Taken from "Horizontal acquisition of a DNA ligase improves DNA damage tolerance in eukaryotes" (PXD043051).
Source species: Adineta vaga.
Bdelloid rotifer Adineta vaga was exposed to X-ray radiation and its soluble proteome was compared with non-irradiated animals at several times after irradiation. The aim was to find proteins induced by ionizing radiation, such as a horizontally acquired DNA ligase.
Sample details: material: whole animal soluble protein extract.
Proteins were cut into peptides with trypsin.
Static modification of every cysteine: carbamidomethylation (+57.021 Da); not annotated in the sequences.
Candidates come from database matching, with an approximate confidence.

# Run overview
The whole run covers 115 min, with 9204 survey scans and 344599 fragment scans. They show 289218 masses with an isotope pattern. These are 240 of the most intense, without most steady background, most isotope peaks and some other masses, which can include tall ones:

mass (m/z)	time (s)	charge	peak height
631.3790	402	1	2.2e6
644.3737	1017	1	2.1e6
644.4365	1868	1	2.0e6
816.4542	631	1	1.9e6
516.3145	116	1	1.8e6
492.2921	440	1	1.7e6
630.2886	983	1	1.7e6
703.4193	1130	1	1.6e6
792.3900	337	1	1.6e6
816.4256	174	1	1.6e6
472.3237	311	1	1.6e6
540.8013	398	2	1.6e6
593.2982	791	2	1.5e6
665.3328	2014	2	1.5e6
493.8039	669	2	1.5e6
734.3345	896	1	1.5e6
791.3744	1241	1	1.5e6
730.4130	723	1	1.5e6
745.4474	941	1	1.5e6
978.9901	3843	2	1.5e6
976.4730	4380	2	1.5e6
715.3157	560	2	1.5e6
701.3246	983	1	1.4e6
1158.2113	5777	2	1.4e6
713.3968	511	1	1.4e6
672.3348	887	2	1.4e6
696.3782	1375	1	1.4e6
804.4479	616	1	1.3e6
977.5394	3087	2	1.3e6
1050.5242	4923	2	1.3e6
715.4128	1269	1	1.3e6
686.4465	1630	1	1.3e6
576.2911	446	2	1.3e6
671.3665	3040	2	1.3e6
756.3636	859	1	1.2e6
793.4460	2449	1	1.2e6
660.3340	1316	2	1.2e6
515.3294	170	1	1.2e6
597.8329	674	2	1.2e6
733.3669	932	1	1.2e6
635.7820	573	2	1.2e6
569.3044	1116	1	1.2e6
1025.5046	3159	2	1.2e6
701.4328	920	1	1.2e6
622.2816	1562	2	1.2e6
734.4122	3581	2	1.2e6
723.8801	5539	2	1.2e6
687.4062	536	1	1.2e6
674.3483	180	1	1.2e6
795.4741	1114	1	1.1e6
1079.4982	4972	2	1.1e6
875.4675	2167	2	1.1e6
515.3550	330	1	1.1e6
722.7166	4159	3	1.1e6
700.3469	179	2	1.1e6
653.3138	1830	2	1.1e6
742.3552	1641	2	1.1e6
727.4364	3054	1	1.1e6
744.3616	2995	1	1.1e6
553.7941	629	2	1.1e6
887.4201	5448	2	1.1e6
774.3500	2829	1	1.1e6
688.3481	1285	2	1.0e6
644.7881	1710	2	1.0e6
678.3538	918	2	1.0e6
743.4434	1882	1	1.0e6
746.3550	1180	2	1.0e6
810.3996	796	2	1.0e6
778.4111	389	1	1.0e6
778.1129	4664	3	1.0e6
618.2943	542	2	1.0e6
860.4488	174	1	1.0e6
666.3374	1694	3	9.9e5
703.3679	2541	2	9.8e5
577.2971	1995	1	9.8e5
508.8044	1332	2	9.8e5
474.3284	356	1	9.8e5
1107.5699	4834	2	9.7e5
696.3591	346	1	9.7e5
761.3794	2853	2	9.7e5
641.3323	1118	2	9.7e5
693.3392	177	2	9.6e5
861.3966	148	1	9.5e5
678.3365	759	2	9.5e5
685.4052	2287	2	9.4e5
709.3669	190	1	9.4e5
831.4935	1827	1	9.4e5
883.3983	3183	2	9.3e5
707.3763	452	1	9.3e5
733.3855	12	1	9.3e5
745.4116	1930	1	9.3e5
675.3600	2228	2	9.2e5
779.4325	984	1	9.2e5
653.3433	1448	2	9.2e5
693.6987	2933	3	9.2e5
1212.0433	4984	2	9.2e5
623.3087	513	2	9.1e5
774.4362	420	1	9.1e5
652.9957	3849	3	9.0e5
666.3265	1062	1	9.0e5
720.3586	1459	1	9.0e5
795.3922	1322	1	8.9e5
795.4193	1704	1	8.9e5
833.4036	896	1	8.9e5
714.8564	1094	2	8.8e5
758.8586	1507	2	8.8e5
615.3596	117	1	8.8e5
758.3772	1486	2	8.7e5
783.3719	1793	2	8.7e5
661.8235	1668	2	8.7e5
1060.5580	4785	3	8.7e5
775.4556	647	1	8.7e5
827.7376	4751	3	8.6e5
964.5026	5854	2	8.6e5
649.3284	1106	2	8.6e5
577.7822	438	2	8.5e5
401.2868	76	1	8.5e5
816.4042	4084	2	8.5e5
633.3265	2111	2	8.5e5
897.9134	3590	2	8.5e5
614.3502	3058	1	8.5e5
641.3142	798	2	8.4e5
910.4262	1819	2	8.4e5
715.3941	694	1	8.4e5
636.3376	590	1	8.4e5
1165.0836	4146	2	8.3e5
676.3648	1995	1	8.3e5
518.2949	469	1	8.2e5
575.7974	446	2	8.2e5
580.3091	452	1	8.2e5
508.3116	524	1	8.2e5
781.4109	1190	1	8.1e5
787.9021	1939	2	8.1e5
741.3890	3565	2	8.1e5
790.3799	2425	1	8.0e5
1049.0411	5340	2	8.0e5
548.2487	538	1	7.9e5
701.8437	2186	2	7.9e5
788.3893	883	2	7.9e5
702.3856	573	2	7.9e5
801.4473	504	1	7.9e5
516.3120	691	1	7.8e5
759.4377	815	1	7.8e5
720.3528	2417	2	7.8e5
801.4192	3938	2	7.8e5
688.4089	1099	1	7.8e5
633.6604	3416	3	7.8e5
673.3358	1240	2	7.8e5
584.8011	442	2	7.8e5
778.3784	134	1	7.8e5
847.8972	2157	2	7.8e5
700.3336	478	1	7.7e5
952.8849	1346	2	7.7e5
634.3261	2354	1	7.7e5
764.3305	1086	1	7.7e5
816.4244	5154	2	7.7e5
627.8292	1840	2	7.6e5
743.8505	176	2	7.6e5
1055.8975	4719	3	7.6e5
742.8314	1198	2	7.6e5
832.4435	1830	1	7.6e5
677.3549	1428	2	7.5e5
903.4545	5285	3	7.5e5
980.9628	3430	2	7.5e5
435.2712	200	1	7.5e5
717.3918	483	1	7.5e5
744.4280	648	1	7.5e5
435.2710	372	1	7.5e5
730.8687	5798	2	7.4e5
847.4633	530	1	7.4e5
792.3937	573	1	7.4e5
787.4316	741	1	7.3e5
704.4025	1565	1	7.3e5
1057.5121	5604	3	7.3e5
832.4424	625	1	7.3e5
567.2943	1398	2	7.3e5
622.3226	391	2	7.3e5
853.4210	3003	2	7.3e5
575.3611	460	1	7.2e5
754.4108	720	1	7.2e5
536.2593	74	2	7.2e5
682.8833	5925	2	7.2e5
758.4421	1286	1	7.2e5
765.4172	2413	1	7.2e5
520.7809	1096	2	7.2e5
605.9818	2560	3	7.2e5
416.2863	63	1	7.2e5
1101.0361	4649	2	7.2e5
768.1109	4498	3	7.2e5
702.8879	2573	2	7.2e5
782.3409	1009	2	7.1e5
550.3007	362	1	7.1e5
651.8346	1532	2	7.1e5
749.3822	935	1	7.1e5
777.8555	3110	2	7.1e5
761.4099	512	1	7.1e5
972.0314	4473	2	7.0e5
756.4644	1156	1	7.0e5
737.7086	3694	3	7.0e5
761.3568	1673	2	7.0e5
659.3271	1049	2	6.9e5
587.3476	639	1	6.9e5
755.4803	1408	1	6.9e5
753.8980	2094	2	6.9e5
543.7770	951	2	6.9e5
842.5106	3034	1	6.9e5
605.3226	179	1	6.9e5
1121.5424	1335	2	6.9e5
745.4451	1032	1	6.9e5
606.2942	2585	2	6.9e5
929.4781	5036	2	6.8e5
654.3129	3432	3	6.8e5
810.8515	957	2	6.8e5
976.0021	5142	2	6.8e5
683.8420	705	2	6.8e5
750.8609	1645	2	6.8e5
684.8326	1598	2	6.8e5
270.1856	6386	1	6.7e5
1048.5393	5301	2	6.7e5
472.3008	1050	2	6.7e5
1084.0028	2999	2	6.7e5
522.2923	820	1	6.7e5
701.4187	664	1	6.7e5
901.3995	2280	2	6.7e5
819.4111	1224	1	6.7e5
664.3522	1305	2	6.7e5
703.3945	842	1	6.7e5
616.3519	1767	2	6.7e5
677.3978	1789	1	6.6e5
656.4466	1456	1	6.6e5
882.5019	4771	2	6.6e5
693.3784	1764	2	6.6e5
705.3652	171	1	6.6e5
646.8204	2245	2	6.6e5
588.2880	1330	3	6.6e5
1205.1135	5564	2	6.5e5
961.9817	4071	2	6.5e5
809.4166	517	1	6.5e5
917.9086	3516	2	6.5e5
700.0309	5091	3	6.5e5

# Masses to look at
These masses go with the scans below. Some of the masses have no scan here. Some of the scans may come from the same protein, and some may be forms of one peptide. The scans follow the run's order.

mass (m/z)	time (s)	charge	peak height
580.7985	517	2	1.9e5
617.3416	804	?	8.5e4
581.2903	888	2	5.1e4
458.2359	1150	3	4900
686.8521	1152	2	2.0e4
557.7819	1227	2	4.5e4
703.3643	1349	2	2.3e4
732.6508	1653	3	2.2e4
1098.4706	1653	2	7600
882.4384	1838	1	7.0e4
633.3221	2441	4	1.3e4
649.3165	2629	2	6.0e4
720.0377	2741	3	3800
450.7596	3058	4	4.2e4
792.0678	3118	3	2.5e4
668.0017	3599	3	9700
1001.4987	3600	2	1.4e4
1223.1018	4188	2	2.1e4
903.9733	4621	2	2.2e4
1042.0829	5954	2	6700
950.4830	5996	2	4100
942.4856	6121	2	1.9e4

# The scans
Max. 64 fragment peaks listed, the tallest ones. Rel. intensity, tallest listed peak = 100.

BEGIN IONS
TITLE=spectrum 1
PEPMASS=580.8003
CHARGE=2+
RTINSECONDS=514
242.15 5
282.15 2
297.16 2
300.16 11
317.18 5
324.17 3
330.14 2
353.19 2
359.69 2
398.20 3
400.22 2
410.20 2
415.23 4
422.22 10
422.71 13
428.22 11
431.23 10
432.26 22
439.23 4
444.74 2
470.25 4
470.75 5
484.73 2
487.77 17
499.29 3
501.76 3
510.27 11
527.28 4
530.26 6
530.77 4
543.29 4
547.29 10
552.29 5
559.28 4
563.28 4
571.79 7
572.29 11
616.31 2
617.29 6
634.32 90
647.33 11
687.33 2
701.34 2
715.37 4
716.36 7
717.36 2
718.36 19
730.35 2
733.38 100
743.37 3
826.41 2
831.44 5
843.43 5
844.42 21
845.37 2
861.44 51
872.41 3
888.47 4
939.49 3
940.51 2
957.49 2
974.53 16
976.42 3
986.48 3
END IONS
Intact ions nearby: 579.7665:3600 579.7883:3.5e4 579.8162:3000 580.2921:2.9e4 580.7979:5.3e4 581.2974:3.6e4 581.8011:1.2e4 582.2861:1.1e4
Interpreted peaks: [(733.38, "y6"), (634.32, "y5"), (861.44, "y7"), (432.26, "y3"), (844.42, "y7-NH3"), (487.77, "y8++"), (974.53, "y8"), (422.71, "y7-NH3++"), (428.22, "b4"), (572.29, "p-NH3++"), (300.16, "b3"), (431.23, "y7++"), (422.22, "y7-H2O++"), (547.29, "y4"), (571.79, "p-H2O++"), (716.36, "y6-NH3"), (617.29, "y5-NH3"), (530.26, "y4-NH3"), (843.43, "y7-H2O"), (242.15, "internal LQ"), (552.29, "y9++"), (415.23, "y3-NH3"), (527.28, "b5"), (543.29, "y9-H2O++"), (715.37, "y6-H2O"), (499.29, "a5"), (986.48, "b9"), (957.49, "y8-NH3"), (400.22, "a4"), (410.20, "b4-H2O"), (484.73, "b9-H2O++"), (616.31, "y5-H2O"), (282.15, "b3-H2O")]
Likeliest peptide: GELQVSDKER - probable

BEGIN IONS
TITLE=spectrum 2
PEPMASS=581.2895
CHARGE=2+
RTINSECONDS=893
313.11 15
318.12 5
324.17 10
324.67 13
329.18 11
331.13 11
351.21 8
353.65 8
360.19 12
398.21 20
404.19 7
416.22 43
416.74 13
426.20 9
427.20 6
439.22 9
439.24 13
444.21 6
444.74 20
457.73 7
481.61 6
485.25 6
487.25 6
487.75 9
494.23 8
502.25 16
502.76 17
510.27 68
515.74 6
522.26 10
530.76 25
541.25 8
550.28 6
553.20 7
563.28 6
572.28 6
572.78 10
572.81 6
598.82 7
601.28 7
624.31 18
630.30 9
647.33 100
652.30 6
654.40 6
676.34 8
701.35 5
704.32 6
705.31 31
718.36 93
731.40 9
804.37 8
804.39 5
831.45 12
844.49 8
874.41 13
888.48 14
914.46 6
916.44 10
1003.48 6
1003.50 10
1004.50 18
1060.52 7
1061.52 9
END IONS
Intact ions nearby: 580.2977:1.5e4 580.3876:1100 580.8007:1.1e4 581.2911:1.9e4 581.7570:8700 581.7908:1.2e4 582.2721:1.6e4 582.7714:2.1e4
Interpreted peaks: [(647.33, "y5"), (718.36, "y6"), (510.27, "y4"), (416.22, "y7++"), (530.76, "y10++"), (444.74, "y8++"), (624.31, "a7"), (502.25, "y9++"), (313.11, "b4-H2O"), (888.48, "y8"), (439.24, "y3"), (831.45, "y7"), (331.13, "b4"), (1003.50, "y9"), (324.17, "y5++"), (630.30, "y5-NH3"), (1061.52, "y10 isotope"), (426.20, "b5-H2O"), (494.23, "b10++"), (1060.52, "y10"), (572.28, "p-H2O++"), (652.30, "b7"), (444.21, "b5"), (701.35, "y6-NH3")]
Likeliest peptide: TGN[Deamidated]GLAHAYTR - secure
Source protein: Leucine-rich repeat-containing protein 23 (EDS130_LOCUS7759, A0A813WNM5, Adineta ricciae)

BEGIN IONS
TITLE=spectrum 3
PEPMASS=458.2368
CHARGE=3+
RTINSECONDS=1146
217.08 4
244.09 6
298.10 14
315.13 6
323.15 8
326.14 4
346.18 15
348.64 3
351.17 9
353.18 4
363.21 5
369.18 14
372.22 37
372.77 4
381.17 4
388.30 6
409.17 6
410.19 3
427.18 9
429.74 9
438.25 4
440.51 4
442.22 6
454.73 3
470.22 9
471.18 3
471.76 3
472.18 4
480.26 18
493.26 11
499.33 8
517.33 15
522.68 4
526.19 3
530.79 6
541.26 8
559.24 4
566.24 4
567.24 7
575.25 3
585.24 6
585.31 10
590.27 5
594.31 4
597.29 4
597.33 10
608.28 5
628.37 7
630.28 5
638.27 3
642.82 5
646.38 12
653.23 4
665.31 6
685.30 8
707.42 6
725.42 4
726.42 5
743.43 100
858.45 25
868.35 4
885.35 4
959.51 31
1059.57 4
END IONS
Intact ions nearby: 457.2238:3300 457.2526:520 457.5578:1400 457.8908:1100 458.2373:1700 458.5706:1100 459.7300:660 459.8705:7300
Interpreted peaks: [(743.43, "y6"), (372.22, "y6++"), (959.51, "y8"), (858.45, "y7"), (480.26, "y8++"), (517.33, "y4"), (298.10, "b3-NH3"), (646.38, "y5"), (597.33, "internal PEELK"), (585.31, "y10-H2O++"), (429.74, "y7++"), (499.33, "y4-H2O"), (628.37, "y5-H2O"), (388.30, "y3"), (315.13, "b3"), (244.09, "internal NE"), (630.28, "b6"), (363.21, "y6-H2O++"), (642.82, "y11-NH3++"), (725.42, "y6-H2O"), (217.08, "internal TD"), (594.31, "y10++"), (471.18, "internal DPEE")]
Likeliest peptide: ANEVTDPEELKK - secure
Source protein: Leucine-rich repeat-containing protein 23 (EDS130_LOCUS7759, A0A813WNM5, Adineta ricciae)

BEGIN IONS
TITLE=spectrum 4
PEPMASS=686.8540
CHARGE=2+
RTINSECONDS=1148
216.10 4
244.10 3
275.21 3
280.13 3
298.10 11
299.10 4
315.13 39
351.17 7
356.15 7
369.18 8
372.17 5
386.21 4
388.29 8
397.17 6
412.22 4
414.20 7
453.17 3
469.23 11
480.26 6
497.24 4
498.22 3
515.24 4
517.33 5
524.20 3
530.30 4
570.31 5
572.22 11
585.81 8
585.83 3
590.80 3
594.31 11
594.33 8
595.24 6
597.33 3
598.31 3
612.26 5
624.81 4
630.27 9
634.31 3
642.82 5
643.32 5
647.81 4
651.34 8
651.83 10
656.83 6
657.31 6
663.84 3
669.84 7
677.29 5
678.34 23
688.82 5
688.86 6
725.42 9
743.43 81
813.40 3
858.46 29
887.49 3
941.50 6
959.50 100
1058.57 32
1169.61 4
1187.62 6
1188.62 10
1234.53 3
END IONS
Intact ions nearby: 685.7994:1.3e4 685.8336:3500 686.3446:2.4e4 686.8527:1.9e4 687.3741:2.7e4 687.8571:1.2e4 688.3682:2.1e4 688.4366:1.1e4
Same neutral mass as scan 3, at another charge and at about the same time. The peaks in common include scan 3's b6, y3, y4, y6, y7, y8, y8++ and y10++.
Interpreted peaks: [(959.50, "y8"), (743.43, "y6"), (315.13, "b3"), (1058.57, "y9"), (858.46, "y7"), (678.34, "p-NH3++"), (469.23, "internal PEEL"), (298.10, "b3-NH3"), (594.31, "y10++"), (725.42, "y6-H2O"), (630.27, "b6"), (651.34, "y11++"), (388.29, "y3"), (414.20, "b4"), (356.15, "internal PEE"), (941.50, "y8-H2O"), (397.17, "b4-NH3"), (480.26, "y8++"), (1187.62, "y10"), (643.32, "y11-NH3++ isotope"), (612.26, "b6-H2O"), (517.33, "y4"), (642.82, "y11-NH3++"), (1169.61, "y10-H2O"), (497.24, "b5-H2O"), (515.24, "b5"), (386.21, "a4"), (275.21, "y2"), (498.22, "b5-NH3")]
Likeliest peptide: ANEVTDPEELKK - secure
Source protein: Leucine-rich repeat-containing protein 23 (EDS130_LOCUS7759, A0A813WNM5, Adineta ricciae)

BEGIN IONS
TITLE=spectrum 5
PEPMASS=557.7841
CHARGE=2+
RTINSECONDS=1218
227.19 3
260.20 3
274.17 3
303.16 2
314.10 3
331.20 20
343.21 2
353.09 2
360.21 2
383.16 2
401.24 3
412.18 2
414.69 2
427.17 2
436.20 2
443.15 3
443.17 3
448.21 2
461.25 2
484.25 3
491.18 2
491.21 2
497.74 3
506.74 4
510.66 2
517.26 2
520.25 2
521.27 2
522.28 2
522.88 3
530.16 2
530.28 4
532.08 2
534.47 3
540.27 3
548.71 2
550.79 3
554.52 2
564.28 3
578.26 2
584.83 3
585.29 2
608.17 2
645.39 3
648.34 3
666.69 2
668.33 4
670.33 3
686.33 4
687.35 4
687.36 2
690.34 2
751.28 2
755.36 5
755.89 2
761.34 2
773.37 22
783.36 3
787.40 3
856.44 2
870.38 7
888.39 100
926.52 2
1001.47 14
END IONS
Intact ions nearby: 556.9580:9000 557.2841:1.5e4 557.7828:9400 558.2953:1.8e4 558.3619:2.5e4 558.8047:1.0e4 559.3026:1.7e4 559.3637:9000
Interpreted peaks: [(888.39, "y8"), (773.37, "y7"), (331.20, "y3"), (1001.47, "y9"), (870.38, "y8-H2O"), (686.33, "y6"), (668.33, "y6-H2O"), (540.27, "b5-H2O")]
Likeliest peptide: LIDSEPEPSK - probable
Source protein: Ubiquinol cytochrome c reductase (B3G4T7, Adineta vaga)

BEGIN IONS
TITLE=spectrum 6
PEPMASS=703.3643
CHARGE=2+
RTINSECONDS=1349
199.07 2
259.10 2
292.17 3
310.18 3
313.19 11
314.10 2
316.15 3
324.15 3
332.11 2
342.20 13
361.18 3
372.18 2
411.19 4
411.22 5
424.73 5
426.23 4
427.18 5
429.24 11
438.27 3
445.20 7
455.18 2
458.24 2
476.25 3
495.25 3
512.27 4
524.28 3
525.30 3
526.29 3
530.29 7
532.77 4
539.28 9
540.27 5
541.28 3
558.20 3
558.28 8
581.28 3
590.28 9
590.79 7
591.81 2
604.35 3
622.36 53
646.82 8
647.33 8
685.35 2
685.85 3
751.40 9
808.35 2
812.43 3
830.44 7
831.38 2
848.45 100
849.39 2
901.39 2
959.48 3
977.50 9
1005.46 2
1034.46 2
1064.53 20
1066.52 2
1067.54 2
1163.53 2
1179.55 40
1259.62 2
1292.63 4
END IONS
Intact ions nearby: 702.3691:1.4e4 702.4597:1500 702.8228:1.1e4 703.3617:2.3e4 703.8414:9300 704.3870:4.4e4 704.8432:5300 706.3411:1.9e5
Against scan 5, the neutral mass is about 291.16 Da heavier. Shifted by that mass: scan 5's y3 to 622.36 (y5 here), y6 to 977.50 (y8 here), y7 to 1064.53 (y9 here), y8 to 1179.55 (y10 here), y9 to 1292.63 (y11 here).
Interpreted peaks: [(848.45, "y7"), (622.36, "y5"), (1179.55, "y10"), (1064.53, "y9"), (342.20, "b3"), (313.19, "internal PSK"), (429.24, "b4"), (751.40, "y6"), (590.28, "y10++"), (977.50, "y8"), (539.28, "internal PEPSK"), (647.33, "y11++ isotope"), (558.28, "b5"), (646.82, "y11++"), (445.20, "internal IDSE"), (830.44, "y7-H2O"), (530.29, "a5"), (424.73, "y7++"), (540.27, "b5-H2O"), (411.22, "b4-H2O"), (1292.63, "y11"), (532.77, "y9++"), (604.35, "y5-H2O"), (438.27, "y3"), (959.48, "y8-H2O"), (292.17, "y2-H2O"), (581.28, "y10-H2O++"), (476.25, "internal PSKY"), (310.18, "y2"), (525.30, "y4"), (316.15, "internal IDS"), (1259.62, "b11")]
Likeliest peptide: LIDSEPEPSKYK - secure
Source protein: Ubiquinol cytochrome c reductase (B3G4T7, Adineta vaga)

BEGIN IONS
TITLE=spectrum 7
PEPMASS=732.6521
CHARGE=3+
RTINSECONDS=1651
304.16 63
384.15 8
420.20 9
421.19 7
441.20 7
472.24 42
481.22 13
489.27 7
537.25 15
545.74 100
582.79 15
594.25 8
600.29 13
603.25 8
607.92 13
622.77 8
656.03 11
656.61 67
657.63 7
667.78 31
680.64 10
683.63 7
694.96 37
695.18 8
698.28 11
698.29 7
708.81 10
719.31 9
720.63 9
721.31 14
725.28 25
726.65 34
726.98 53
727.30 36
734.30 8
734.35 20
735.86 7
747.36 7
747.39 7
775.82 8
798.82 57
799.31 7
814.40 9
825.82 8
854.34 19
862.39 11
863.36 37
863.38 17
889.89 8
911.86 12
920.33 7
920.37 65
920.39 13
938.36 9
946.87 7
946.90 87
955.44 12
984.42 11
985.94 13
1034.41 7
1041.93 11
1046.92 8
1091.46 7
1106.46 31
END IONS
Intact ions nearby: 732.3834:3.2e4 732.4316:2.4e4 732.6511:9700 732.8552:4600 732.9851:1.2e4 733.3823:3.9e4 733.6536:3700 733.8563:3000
Interpreted peaks: [(545.74, "y9++"), (946.90, "b16++"), (656.61, "y16+++"), (920.37, "y15++"), (304.16, "y2"), (798.82, "y13++"), (726.98, "p-NH3+++"), (472.24, "b4"), (694.96, "y17+++"), (726.65, "p-H2O+++"), (667.78, "y11++"), (1106.46, "b9"), (725.28, "y12++"), (854.34, "y14-NH3++"), (600.29, "b5"), (481.22, "y8++"), (911.86, "y15-NH3++"), (984.42, "y16++"), (862.39, "b7"), (1041.93, "y17++"), (938.36, "b16-NH3++"), (594.25, "y10-H2O++"), (734.30, "y6"), (603.25, "y10++"), (747.36, "b6")]
Likeliest peptide: LDKDQFDEDERAEADDER - secure
Source protein: Leucine-rich repeat-containing protein 23 (EDS130_LOCUS7759, A0A813WNM5, Adineta ricciae)

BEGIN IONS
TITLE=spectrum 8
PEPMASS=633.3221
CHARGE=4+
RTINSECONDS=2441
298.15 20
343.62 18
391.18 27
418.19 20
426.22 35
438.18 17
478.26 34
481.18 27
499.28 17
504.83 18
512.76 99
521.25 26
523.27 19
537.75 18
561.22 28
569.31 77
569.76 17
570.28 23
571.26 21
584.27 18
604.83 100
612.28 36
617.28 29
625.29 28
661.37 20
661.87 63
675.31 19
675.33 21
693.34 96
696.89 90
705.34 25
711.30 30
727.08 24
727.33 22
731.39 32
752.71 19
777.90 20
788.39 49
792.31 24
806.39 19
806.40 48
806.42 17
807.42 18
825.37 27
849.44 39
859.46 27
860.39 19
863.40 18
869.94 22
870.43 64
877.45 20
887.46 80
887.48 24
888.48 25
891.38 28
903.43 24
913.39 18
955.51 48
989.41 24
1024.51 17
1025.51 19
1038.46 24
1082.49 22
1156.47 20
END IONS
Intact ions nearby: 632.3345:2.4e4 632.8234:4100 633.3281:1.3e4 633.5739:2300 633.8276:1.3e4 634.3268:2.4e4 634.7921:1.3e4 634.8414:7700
Interpreted peaks: [(604.83, "b11++"), (512.76, "b9++"), (693.34, "y6"), (696.89, "b13++"), (887.46, "b8"), (569.31, "b10++"), (870.43, "b8-NH3"), (788.39, "b7"), (849.44, "y8"), (391.18, "y3"), (869.94, "b16++"), (675.33, "y6-H2O"), (661.37, "b12++"), (418.19, "internal SSKD"), (675.31, "b6"), (1024.51, "b9"), (569.76, "y10++")]
Likeliest peptide: RDTQSSLVHIALACEGVSSKDEK - secure
Source protein: Ubiquinol cytochrome c reductase (B3G4T7, Adineta vaga)

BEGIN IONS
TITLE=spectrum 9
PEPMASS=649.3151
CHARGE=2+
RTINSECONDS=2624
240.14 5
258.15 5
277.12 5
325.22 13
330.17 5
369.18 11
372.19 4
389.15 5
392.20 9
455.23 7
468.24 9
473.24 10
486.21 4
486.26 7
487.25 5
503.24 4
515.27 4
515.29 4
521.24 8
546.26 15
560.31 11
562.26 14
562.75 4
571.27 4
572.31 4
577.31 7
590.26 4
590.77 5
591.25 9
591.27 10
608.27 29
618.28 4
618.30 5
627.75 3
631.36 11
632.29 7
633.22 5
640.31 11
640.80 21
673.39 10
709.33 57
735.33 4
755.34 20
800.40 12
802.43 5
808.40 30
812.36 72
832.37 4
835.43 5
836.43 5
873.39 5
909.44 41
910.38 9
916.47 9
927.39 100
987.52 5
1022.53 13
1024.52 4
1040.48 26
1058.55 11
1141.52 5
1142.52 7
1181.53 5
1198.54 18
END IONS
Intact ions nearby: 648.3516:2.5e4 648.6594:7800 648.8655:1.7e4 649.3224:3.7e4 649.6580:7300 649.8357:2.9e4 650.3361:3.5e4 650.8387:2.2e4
Interpreted peaks: [(927.39, "y8"), (812.36, "y7"), (608.27, "y5"), (1040.48, "y9"), (640.80, "p-NH3++"), (755.34, "y6"), (1198.54, "y11"), (562.26, "y10-H2O++"), (640.31, "p-H2O++"), (591.27, "y11-NH3++"), (392.20, "y3"), (468.24, "b5-H2O"), (591.25, "y5-NH3"), (521.24, "y4"), (486.26, "b5"), (240.14, "b3-H2O"), (258.15, "b3"), (1181.53, "y11-NH3"), (1141.52, "y10"), (590.77, "y11-H2O++"), (330.17, "internal TLD"), (503.24, "y4-H2O"), (590.26, "y5-H2O"), (562.75, "y10-NH3++"), (571.27, "y10++")]
Likeliest peptide: VGTLDGFSENMK - probable
Source protein: Leucine-rich repeat-containing protein 23 (EDS130_LOCUS7759, A0A813WNM5, Adineta ricciae)

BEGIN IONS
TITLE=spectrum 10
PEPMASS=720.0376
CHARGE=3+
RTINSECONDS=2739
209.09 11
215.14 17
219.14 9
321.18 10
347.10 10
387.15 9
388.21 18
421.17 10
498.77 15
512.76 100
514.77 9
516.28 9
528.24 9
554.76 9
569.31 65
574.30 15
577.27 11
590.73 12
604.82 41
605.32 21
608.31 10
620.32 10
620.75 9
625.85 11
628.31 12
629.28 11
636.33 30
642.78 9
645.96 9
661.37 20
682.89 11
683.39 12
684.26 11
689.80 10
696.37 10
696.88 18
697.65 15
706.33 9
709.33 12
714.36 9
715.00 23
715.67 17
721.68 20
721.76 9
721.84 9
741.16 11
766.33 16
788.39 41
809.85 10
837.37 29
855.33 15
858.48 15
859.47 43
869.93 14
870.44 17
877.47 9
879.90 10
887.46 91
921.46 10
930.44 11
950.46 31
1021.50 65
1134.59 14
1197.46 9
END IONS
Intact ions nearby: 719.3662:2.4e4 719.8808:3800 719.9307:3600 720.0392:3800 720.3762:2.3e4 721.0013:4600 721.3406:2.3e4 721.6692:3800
Against scan 8, this peptide measures about 372.17 Da lighter. The peaks in common include that scan's b7, b8, b9++, b10++, b11++, b12++, b13++ and b16++.
Interpreted peaks: [(512.76, "b9++"), (887.46, "b8"), (569.31, "b10++"), (1021.50, "y10"), (859.47, "a8"), (788.39, "b7"), (604.82, "b11++"), (950.46, "y9"), (636.33, "y12++"), (837.37, "y8"), (661.37, "b12++"), (696.88, "b13++"), (870.44, "b8-NH3"), (869.93, "b16++"), (1134.59, "y11"), (347.10, "internal CEG"), (714.36, "p-NH3+++")]
Likeliest peptide: RDTQSSLVHIALACEGVSSK - probable
Source protein: Ubiquinol cytochrome c reductase (B3G4T7, Adineta vaga)

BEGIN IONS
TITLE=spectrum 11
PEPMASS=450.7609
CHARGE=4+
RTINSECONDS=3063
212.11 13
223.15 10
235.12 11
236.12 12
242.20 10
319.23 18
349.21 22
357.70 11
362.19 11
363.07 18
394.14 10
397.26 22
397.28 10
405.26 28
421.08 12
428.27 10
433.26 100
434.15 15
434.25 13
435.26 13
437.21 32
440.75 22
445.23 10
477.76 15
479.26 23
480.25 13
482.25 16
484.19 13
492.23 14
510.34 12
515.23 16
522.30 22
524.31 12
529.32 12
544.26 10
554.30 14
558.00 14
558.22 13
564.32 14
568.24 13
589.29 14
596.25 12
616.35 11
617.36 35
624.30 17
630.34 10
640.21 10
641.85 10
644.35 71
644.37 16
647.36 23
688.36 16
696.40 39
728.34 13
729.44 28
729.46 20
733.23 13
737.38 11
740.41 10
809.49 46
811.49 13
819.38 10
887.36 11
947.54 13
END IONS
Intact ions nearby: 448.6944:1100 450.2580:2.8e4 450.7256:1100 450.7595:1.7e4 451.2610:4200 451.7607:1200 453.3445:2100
Interpreted peaks: [(433.26, "b3"), (644.35, "b5"), (809.49, "y7"), (696.40, "y6"), (437.21, "internal HIGE"), (405.26, "a3"), (647.36, "internal PHIGEL"), (397.26, "y3"), (522.30, "y9++"), (510.34, "y4"), (242.20, "a2"), (740.41, "b6-NH3")]
Likeliest peptide: RIYPNIPHIGELHIK - secure
Source protein: Uncharacterized protein (OKA104_LOCUS30467, A0A815RXZ1, Adineta steineri)

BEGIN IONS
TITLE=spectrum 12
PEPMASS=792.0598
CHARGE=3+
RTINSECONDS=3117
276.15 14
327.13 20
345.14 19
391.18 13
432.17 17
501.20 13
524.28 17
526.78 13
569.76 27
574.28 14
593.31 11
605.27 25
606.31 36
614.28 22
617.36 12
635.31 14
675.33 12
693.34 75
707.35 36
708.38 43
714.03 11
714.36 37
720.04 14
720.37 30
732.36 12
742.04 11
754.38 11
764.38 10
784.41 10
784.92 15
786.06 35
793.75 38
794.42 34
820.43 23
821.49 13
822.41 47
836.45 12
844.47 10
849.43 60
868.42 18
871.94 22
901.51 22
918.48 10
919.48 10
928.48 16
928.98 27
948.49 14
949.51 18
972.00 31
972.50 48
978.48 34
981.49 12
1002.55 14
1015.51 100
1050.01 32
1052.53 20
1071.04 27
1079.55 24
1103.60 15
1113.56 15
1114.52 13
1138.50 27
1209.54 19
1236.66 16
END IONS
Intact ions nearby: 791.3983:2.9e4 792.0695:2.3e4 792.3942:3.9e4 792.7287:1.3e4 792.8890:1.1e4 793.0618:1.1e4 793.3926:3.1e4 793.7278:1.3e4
Relative to scan 8, the neutral mass is about 156.10 Da lighter. The peaks in common include that scan's y3, y6, y8 and y10++. Shifted by that mass, divided by the ion's charge: scan 8's b9 to 868.42 (b8 here), b11++ to 526.78 (b10++ here).
Interpreted peaks: [(1015.51, "y19++"), (693.34, "y6"), (849.43, "y8"), (972.50, "y18++ isotope"), (822.41, "y15++"), (606.31, "y5"), (786.06, "p-H2O+++"), (978.48, "y9"), (1050.01, "b20++"), (972.00, "y18++"), (720.37, "y20+++ isotope"), (569.76, "y10++"), (1138.50, "y10"), (1071.04, "y20-NH3++"), (928.98, "y17++ isotope"), (605.27, "y11++"), (1079.55, "y20++"), (614.28, "b6-H2O"), (871.94, "y16++"), (1052.53, "b10"), (327.13, "b3-H2O"), (345.14, "b3"), (1209.54, "y11"), (868.42, "b8"), (432.17, "b4"), (928.48, "y17++"), (1236.66, "b12"), (276.15, "y2"), (720.04, "y20+++"), (391.18, "y3"), (1114.52, "b21++"), (501.20, "b5-H2O"), (526.78, "b10++"), (675.33, "y6-H2O"), (981.49, "b9"), (919.48, "y17-H2O++")]
Likeliest peptide: DTQSSLVHIALACEGVSSKDEK - secure
Source protein: Ubiquinol cytochrome c reductase (B3G4T7, Adineta vaga)

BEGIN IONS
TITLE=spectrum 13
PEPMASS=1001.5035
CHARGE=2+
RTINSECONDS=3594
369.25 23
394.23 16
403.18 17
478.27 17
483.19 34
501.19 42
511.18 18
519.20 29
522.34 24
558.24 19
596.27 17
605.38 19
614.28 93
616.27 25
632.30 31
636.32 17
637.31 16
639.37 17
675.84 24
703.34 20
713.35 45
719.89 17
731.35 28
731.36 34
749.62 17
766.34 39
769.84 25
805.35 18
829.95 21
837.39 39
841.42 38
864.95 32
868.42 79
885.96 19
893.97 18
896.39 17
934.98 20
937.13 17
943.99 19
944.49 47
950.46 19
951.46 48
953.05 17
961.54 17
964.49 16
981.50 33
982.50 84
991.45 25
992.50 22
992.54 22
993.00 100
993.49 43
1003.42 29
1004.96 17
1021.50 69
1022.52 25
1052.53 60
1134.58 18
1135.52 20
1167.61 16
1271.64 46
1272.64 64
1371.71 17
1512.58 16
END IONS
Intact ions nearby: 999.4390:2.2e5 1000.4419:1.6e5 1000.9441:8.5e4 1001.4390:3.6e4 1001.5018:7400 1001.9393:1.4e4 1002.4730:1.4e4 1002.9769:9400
Compared with scan 10, the neutral mass is about 156.10 Da lighter. Shared peaks include that scan's y8, y9, y10, y11 and y12++. Shifted by that mass: scan 10's b7 to 632.30 (b6 here), b8 to 731.36 (b7 here).
Interpreted peaks: [(993.00, "p-NH3++"), (614.28, "b6-H2O"), (868.42, "b8"), (1021.50, "y10"), (1272.64, "y12 isotope"), (1052.53, "b10"), (1271.64, "y12"), (713.35, "b7-H2O"), (501.19, "b5-H2O"), (766.34, "y7"), (837.39, "y8"), (841.42, "b16++"), (731.36, "b7"), (981.50, "b9"), (632.30, "b6"), (519.20, "b5"), (369.25, "internal IALA"), (992.50, "p-H2O++"), (934.98, "y18-H2O++"), (950.46, "y9"), (943.99, "y18++"), (1134.58, "y11"), (636.32, "y12++"), (964.49, "b9-NH3")]
Likeliest peptide: DTQSSLVHIALACEGVSSK - secure
Source protein: Ubiquinol cytochrome c reductase (B3G4T7, Adineta vaga)

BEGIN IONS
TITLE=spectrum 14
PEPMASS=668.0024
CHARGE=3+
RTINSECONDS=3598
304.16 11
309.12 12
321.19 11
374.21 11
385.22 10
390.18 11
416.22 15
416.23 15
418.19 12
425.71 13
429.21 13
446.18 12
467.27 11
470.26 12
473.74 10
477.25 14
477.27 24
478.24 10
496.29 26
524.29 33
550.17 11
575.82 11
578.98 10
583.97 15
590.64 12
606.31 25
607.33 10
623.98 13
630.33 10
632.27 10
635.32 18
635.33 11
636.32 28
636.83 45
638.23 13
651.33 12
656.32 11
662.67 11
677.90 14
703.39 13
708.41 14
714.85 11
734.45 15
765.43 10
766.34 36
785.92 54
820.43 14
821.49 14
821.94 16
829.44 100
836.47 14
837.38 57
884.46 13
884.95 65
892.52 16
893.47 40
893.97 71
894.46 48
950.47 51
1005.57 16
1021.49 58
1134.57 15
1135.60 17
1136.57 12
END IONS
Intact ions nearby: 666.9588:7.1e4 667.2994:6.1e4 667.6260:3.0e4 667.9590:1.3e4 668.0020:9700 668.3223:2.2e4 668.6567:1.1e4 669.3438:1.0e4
The same neutral mass as scan 13, in a different charge state and at about the same time. Recurring here: scan 13's y7, y8, y9, y10, y11 and y12++.
Interpreted peaks: [(829.44, "y16++"), (893.97, "y17++ isotope"), (884.95, "y17-NH3++"), (1021.49, "y10"), (837.38, "y8"), (785.92, "y15++"), (950.47, "y9"), (893.47, "y17++"), (766.34, "y7"), (636.32, "y12++"), (606.31, "y6"), (477.27, "y5"), (1134.57, "y11"), (416.22, "internal QSSL"), (820.43, "y16-H2O++"), (884.46, "y17-H2O++"), (425.71, "b8-H2O++")]
Likeliest peptide: DTQSSLVHIALACEGVSSK - secure
Source protein: Ubiquinol cytochrome c reductase (B3G4T7, Adineta vaga)

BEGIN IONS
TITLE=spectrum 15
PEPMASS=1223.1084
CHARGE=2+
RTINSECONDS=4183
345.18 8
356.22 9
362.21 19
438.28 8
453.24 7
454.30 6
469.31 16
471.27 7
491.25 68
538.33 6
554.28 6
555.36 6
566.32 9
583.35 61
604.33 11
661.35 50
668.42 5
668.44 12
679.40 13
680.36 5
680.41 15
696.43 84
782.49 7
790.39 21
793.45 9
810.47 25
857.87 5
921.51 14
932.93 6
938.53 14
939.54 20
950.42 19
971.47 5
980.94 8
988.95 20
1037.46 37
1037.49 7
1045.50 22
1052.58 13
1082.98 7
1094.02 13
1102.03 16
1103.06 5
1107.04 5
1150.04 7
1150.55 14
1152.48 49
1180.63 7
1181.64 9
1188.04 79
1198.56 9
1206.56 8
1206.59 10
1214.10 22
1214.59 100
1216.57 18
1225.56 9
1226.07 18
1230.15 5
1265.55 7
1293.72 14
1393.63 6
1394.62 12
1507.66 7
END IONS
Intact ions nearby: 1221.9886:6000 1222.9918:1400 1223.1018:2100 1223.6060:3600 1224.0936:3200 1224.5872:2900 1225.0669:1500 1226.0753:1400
Interpreted peaks: [(1214.59, "p-NH3++"), (696.43, "b6"), (491.25, "y4"), (583.35, "b5"), (661.35, "y6"), (1152.48, "y10"), (1037.46, "y9"), (810.47, "b7"), (1214.10, "p-H2O++"), (1045.50, "y18++"), (790.39, "y7"), (988.95, "y17++"), (950.42, "y8"), (362.21, "y3"), (469.31, "b4"), (1102.03, "y19++"), (938.53, "b8"), (1293.72, "b11"), (921.51, "b8-NH3"), (1052.58, "b9"), (679.40, "b6-NH3"), (668.44, "a6"), (604.33, "y5"), (356.22, "b3"), (1181.64, "b10 isotope"), (793.45, "b7-NH3"), (566.32, "b5-NH3"), (345.18, "y3-NH3"), (1265.55, "y11"), (1180.63, "b10"), (1507.66, "y13"), (454.30, "internal ILNL"), (1393.63, "y12")]
Likeliest peptide: LEILNLNQNQIDSCEGLEQSK - secure
Source protein: Leucine-rich repeat-containing protein 23 (EDS130_LOCUS7759, A0A813WNM5, Adineta ricciae)

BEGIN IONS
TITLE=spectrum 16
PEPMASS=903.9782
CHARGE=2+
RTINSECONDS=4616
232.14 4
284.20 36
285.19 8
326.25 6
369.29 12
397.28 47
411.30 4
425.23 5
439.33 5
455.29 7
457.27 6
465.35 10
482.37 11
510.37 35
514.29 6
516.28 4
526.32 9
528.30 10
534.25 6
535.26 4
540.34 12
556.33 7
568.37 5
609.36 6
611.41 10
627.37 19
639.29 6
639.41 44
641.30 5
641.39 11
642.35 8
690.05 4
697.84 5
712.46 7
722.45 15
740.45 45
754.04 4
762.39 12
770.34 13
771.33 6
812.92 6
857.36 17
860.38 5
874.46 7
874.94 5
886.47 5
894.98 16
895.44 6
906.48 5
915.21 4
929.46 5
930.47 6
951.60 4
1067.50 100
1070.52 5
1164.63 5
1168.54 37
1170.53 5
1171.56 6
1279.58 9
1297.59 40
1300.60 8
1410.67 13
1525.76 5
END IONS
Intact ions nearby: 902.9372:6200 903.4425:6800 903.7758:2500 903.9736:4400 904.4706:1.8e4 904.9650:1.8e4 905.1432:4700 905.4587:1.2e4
Interpreted peaks: [(1067.50, "y9"), (397.28, "b4"), (740.45, "b7"), (639.41, "b6"), (1297.59, "y11"), (1168.54, "y10"), (284.20, "b3"), (510.37, "b5"), (857.36, "y7"), (894.98, "p-H2O++"), (722.45, "b7-H2O"), (1410.67, "y12"), (770.34, "y6"), (762.39, "y13++"), (482.37, "a5"), (611.41, "a6"), (1279.58, "y11-H2O"), (712.46, "a7"), (455.29, "internal VLLE"), (326.25, "internal LVL"), (534.25, "y9++"), (439.33, "internal LVLL")]
Likeliest peptide: ALVLLETPLSETDSYR - secure
Source protein: Leucine-rich repeat-containing protein 23 (EDS130_LOCUS7759, A0A813WNM5, Adineta ricciae)

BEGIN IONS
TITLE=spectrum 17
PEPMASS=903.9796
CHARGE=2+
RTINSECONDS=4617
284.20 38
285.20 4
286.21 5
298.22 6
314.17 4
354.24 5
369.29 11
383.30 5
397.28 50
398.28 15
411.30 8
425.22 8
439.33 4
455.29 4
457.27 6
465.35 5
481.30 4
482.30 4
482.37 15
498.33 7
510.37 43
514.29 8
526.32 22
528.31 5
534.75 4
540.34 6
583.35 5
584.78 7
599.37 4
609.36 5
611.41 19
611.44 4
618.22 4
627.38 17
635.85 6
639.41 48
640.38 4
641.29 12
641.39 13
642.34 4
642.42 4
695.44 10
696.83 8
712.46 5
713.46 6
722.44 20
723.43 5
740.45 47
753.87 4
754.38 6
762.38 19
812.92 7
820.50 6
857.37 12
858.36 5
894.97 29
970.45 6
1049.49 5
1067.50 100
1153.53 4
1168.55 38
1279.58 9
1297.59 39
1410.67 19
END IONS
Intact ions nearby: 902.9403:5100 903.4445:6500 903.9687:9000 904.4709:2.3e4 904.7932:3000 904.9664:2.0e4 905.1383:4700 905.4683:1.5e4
The same precursor as scan 16 and at about the same time. Recurring here: scan 16's b6, b7, y7, y9, y10, y11, y12 and y13++.
Interpreted peaks: [(1067.50, "y9"), (397.28, "b4"), (639.41, "b6"), (740.45, "b7"), (510.37, "b5"), (1297.59, "y11"), (1168.55, "y10"), (284.20, "b3"), (894.97, "p-H2O++"), (722.44, "b7-H2O"), (611.41, "a6"), (1410.67, "y12"), (762.38, "y13++"), (482.37, "a5"), (857.37, "y7"), (641.29, "y5"), (369.29, "a4"), (1279.58, "y11-H2O"), (696.83, "y12-H2O++"), (425.22, "y3"), (584.78, "y10++"), (457.27, "internal LLET"), (970.45, "y8"), (1049.49, "y9-H2O"), (712.46, "a7"), (753.87, "y13-NH3++"), (439.33, "internal LVLL"), (455.29, "internal VLLE")]
Likeliest peptide: ALVLLETPLSETDSYR - secure
Source protein: Leucine-rich repeat-containing protein 23 (EDS130_LOCUS7759, A0A813WNM5, Adineta ricciae)

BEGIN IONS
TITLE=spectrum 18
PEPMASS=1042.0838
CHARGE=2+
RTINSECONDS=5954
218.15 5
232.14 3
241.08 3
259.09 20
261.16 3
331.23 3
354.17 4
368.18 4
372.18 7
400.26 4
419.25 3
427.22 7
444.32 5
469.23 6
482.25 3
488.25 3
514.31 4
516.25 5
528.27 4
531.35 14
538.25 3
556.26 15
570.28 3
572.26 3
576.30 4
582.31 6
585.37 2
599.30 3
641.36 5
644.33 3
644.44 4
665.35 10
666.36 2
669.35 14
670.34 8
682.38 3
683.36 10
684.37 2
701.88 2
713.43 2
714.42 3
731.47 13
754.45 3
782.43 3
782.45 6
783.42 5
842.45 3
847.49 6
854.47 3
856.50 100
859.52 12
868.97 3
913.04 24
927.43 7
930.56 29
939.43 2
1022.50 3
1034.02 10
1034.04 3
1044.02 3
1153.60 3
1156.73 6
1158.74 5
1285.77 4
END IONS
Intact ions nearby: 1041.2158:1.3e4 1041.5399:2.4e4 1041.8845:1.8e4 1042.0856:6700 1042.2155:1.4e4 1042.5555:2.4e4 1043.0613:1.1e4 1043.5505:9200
Interpreted peaks: none made
Likeliest peptide: no peptide assigned

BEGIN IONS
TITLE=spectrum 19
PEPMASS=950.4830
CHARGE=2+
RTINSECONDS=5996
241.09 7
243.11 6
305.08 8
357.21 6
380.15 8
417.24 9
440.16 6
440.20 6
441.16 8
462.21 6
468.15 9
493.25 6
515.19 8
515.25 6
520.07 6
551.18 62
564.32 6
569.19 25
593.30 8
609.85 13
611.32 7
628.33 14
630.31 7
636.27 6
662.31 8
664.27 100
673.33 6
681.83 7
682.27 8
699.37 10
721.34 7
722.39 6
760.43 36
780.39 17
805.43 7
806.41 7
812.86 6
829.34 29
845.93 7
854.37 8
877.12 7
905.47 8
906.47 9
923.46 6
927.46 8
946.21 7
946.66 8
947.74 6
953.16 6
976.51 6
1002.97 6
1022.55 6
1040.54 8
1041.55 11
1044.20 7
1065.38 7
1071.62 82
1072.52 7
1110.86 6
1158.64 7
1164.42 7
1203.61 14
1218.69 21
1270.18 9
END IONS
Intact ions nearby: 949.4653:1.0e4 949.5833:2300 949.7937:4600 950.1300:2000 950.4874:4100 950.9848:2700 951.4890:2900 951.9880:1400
Interpreted peaks: [(664.27, "b5-H2O"), (1071.62, "y9"), (551.18, "b4-H2O"), (760.43, "y6"), (829.34, "b6"), (569.19, "b4"), (1218.69, "y10"), (609.85, "y10++"), (468.15, "b3"), (417.24, "y3"), (380.15, "internal DYT"), (305.08, "b2"), (682.27, "b5"), (440.16, "a3"), (564.32, "y4")]
Likeliest peptide: [Acetyl]-M[Oxidation]DYTLFPTIPVFLER - secure
Source protein: PDZ domain-containing protein (EDS130_LOCUS14664, A0A814GHN8, Adineta ricciae)

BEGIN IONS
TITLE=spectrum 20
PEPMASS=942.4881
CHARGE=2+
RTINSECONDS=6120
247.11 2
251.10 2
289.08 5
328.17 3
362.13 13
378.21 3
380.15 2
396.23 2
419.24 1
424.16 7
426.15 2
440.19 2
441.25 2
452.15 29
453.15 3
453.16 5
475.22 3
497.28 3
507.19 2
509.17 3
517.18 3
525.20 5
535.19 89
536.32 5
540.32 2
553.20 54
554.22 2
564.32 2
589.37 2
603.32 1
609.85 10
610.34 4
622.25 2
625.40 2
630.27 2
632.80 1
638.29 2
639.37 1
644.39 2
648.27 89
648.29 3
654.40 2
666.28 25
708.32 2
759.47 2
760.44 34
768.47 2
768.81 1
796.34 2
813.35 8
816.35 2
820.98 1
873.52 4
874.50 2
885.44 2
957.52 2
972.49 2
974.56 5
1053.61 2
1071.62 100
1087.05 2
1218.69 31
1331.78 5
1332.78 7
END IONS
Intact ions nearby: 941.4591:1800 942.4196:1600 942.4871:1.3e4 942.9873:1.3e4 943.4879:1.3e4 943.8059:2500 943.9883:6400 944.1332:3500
Relative to scan 19, this peptide measures about 15.99 Da lighter. The peaks in common include that scan's y4, y6, y9, y10 and y10++. Shifted by that mass: scan 19's b2 to 289.08, b3 to 452.15, b4 to 553.20, b5 to 666.28, b6 to 813.35.
Interpreted peaks: [(1071.62, "y9"), (648.27, "b5-H2O"), (535.19, "b4-H2O"), (553.20, "b4"), (760.44, "y6"), (1218.69, "y10"), (452.15, "b3"), (666.28, "b5"), (609.85, "y10++"), (813.35, "b6"), (424.16, "a3"), (1332.78, "y11 isotope"), (536.32, "y9++"), (974.56, "y8"), (289.08, "b2"), (1331.78, "y11"), (525.20, "a4"), (873.52, "y7"), (564.32, "y4"), (1053.61, "y9-H2O"), (638.29, "a5")]
Likeliest peptide: [Acetyl]-MDYTLFPTIPVFLER - secure
Source protein: PDZ domain-containing protein (EDS130_LOCUS14664, A0A814GHN8, Adineta ricciae)

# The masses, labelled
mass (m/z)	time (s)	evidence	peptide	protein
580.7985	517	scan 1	GELQVSDKER	-
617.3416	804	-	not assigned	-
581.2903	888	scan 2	TGN[Deamidated]GLAHAYTR	Leucine-rich repeat-containing protein 23 (A0A813WNM5)
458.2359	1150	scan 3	ANEVTDPEELKK	Leucine-rich repeat-containing protein 23 (A0A813WNM5)
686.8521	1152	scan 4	ANEVTDPEELKK	Leucine-rich repeat-containing protein 23 (A0A813WNM5)
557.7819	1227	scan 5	LIDSEPEPSK	Ubiquinol cytochrome c reductase (B3G4T7)
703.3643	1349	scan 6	LIDSEPEPSKYK	Ubiquinol cytochrome c reductase (B3G4T7)
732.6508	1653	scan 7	LDKDQFDEDERAEADDER	Leucine-rich repeat-containing protein 23 (A0A813WNM5)
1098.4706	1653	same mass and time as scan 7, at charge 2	LDKDQFDEDERAEADDER	Leucine-rich repeat-containing protein 23 (A0A813WNM5)
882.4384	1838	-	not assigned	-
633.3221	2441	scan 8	RDTQSSLVHIALACEGVSSKDEK	Ubiquinol cytochrome c reductase (B3G4T7)
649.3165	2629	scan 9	VGTLDGFSENMK	Leucine-rich repeat-containing protein 23 (A0A813WNM5)
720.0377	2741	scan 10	RDTQSSLVHIALACEGVSSK	Ubiquinol cytochrome c reductase (B3G4T7)
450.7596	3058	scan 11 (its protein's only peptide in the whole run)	RIYPNIPHIGELHIK	Uncharacterized protein (A0A815RXZ1) (rests on one peptide)
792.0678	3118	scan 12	DTQSSLVHIALACEGVSSKDEK	Ubiquinol cytochrome c reductase (B3G4T7)
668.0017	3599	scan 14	DTQSSLVHIALACEGVSSK	Ubiquinol cytochrome c reductase (B3G4T7)
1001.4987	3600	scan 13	DTQSSLVHIALACEGVSSK	Ubiquinol cytochrome c reductase (B3G4T7)
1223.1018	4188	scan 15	LEILNLNQNQIDSCEGLEQSK	Leucine-rich repeat-containing protein 23 (A0A813WNM5)
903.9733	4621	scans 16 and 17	ALVLLETPLSETDSYR	Leucine-rich repeat-containing protein 23 (A0A813WNM5)
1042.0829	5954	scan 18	not assigned	-
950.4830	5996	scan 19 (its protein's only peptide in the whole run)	[Acetyl]-M[Oxidation]DYTLFPTIPVFLER	PDZ domain-containing protein (A0A814GHN8) (rests on one peptide)
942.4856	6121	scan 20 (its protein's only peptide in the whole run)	[Acetyl]-MDYTLFPTIPVFLER	PDZ domain-containing protein (A0A814GHN8) (rests on one peptide)

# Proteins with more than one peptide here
- Scans 2, 3, 4, 7, 9, 15, 16 and 17: 6 peptides of Leucine-rich repeat-containing protein 23 (EDS130_LOCUS7759, A0A813WNM5, Adineta ricciae). These scans cover residues 62-72, 156-176, 233-244, 253-264, 273-288 and 301-318 of its 346 residues.
- Scans 5, 6, 8, 10, 12, 13 and 14: 6 peptides of Ubiquinol cytochrome c reductase (B3G4T7, Adineta vaga). These scans cover residues 167-178 and 184-206 of its 208 residues.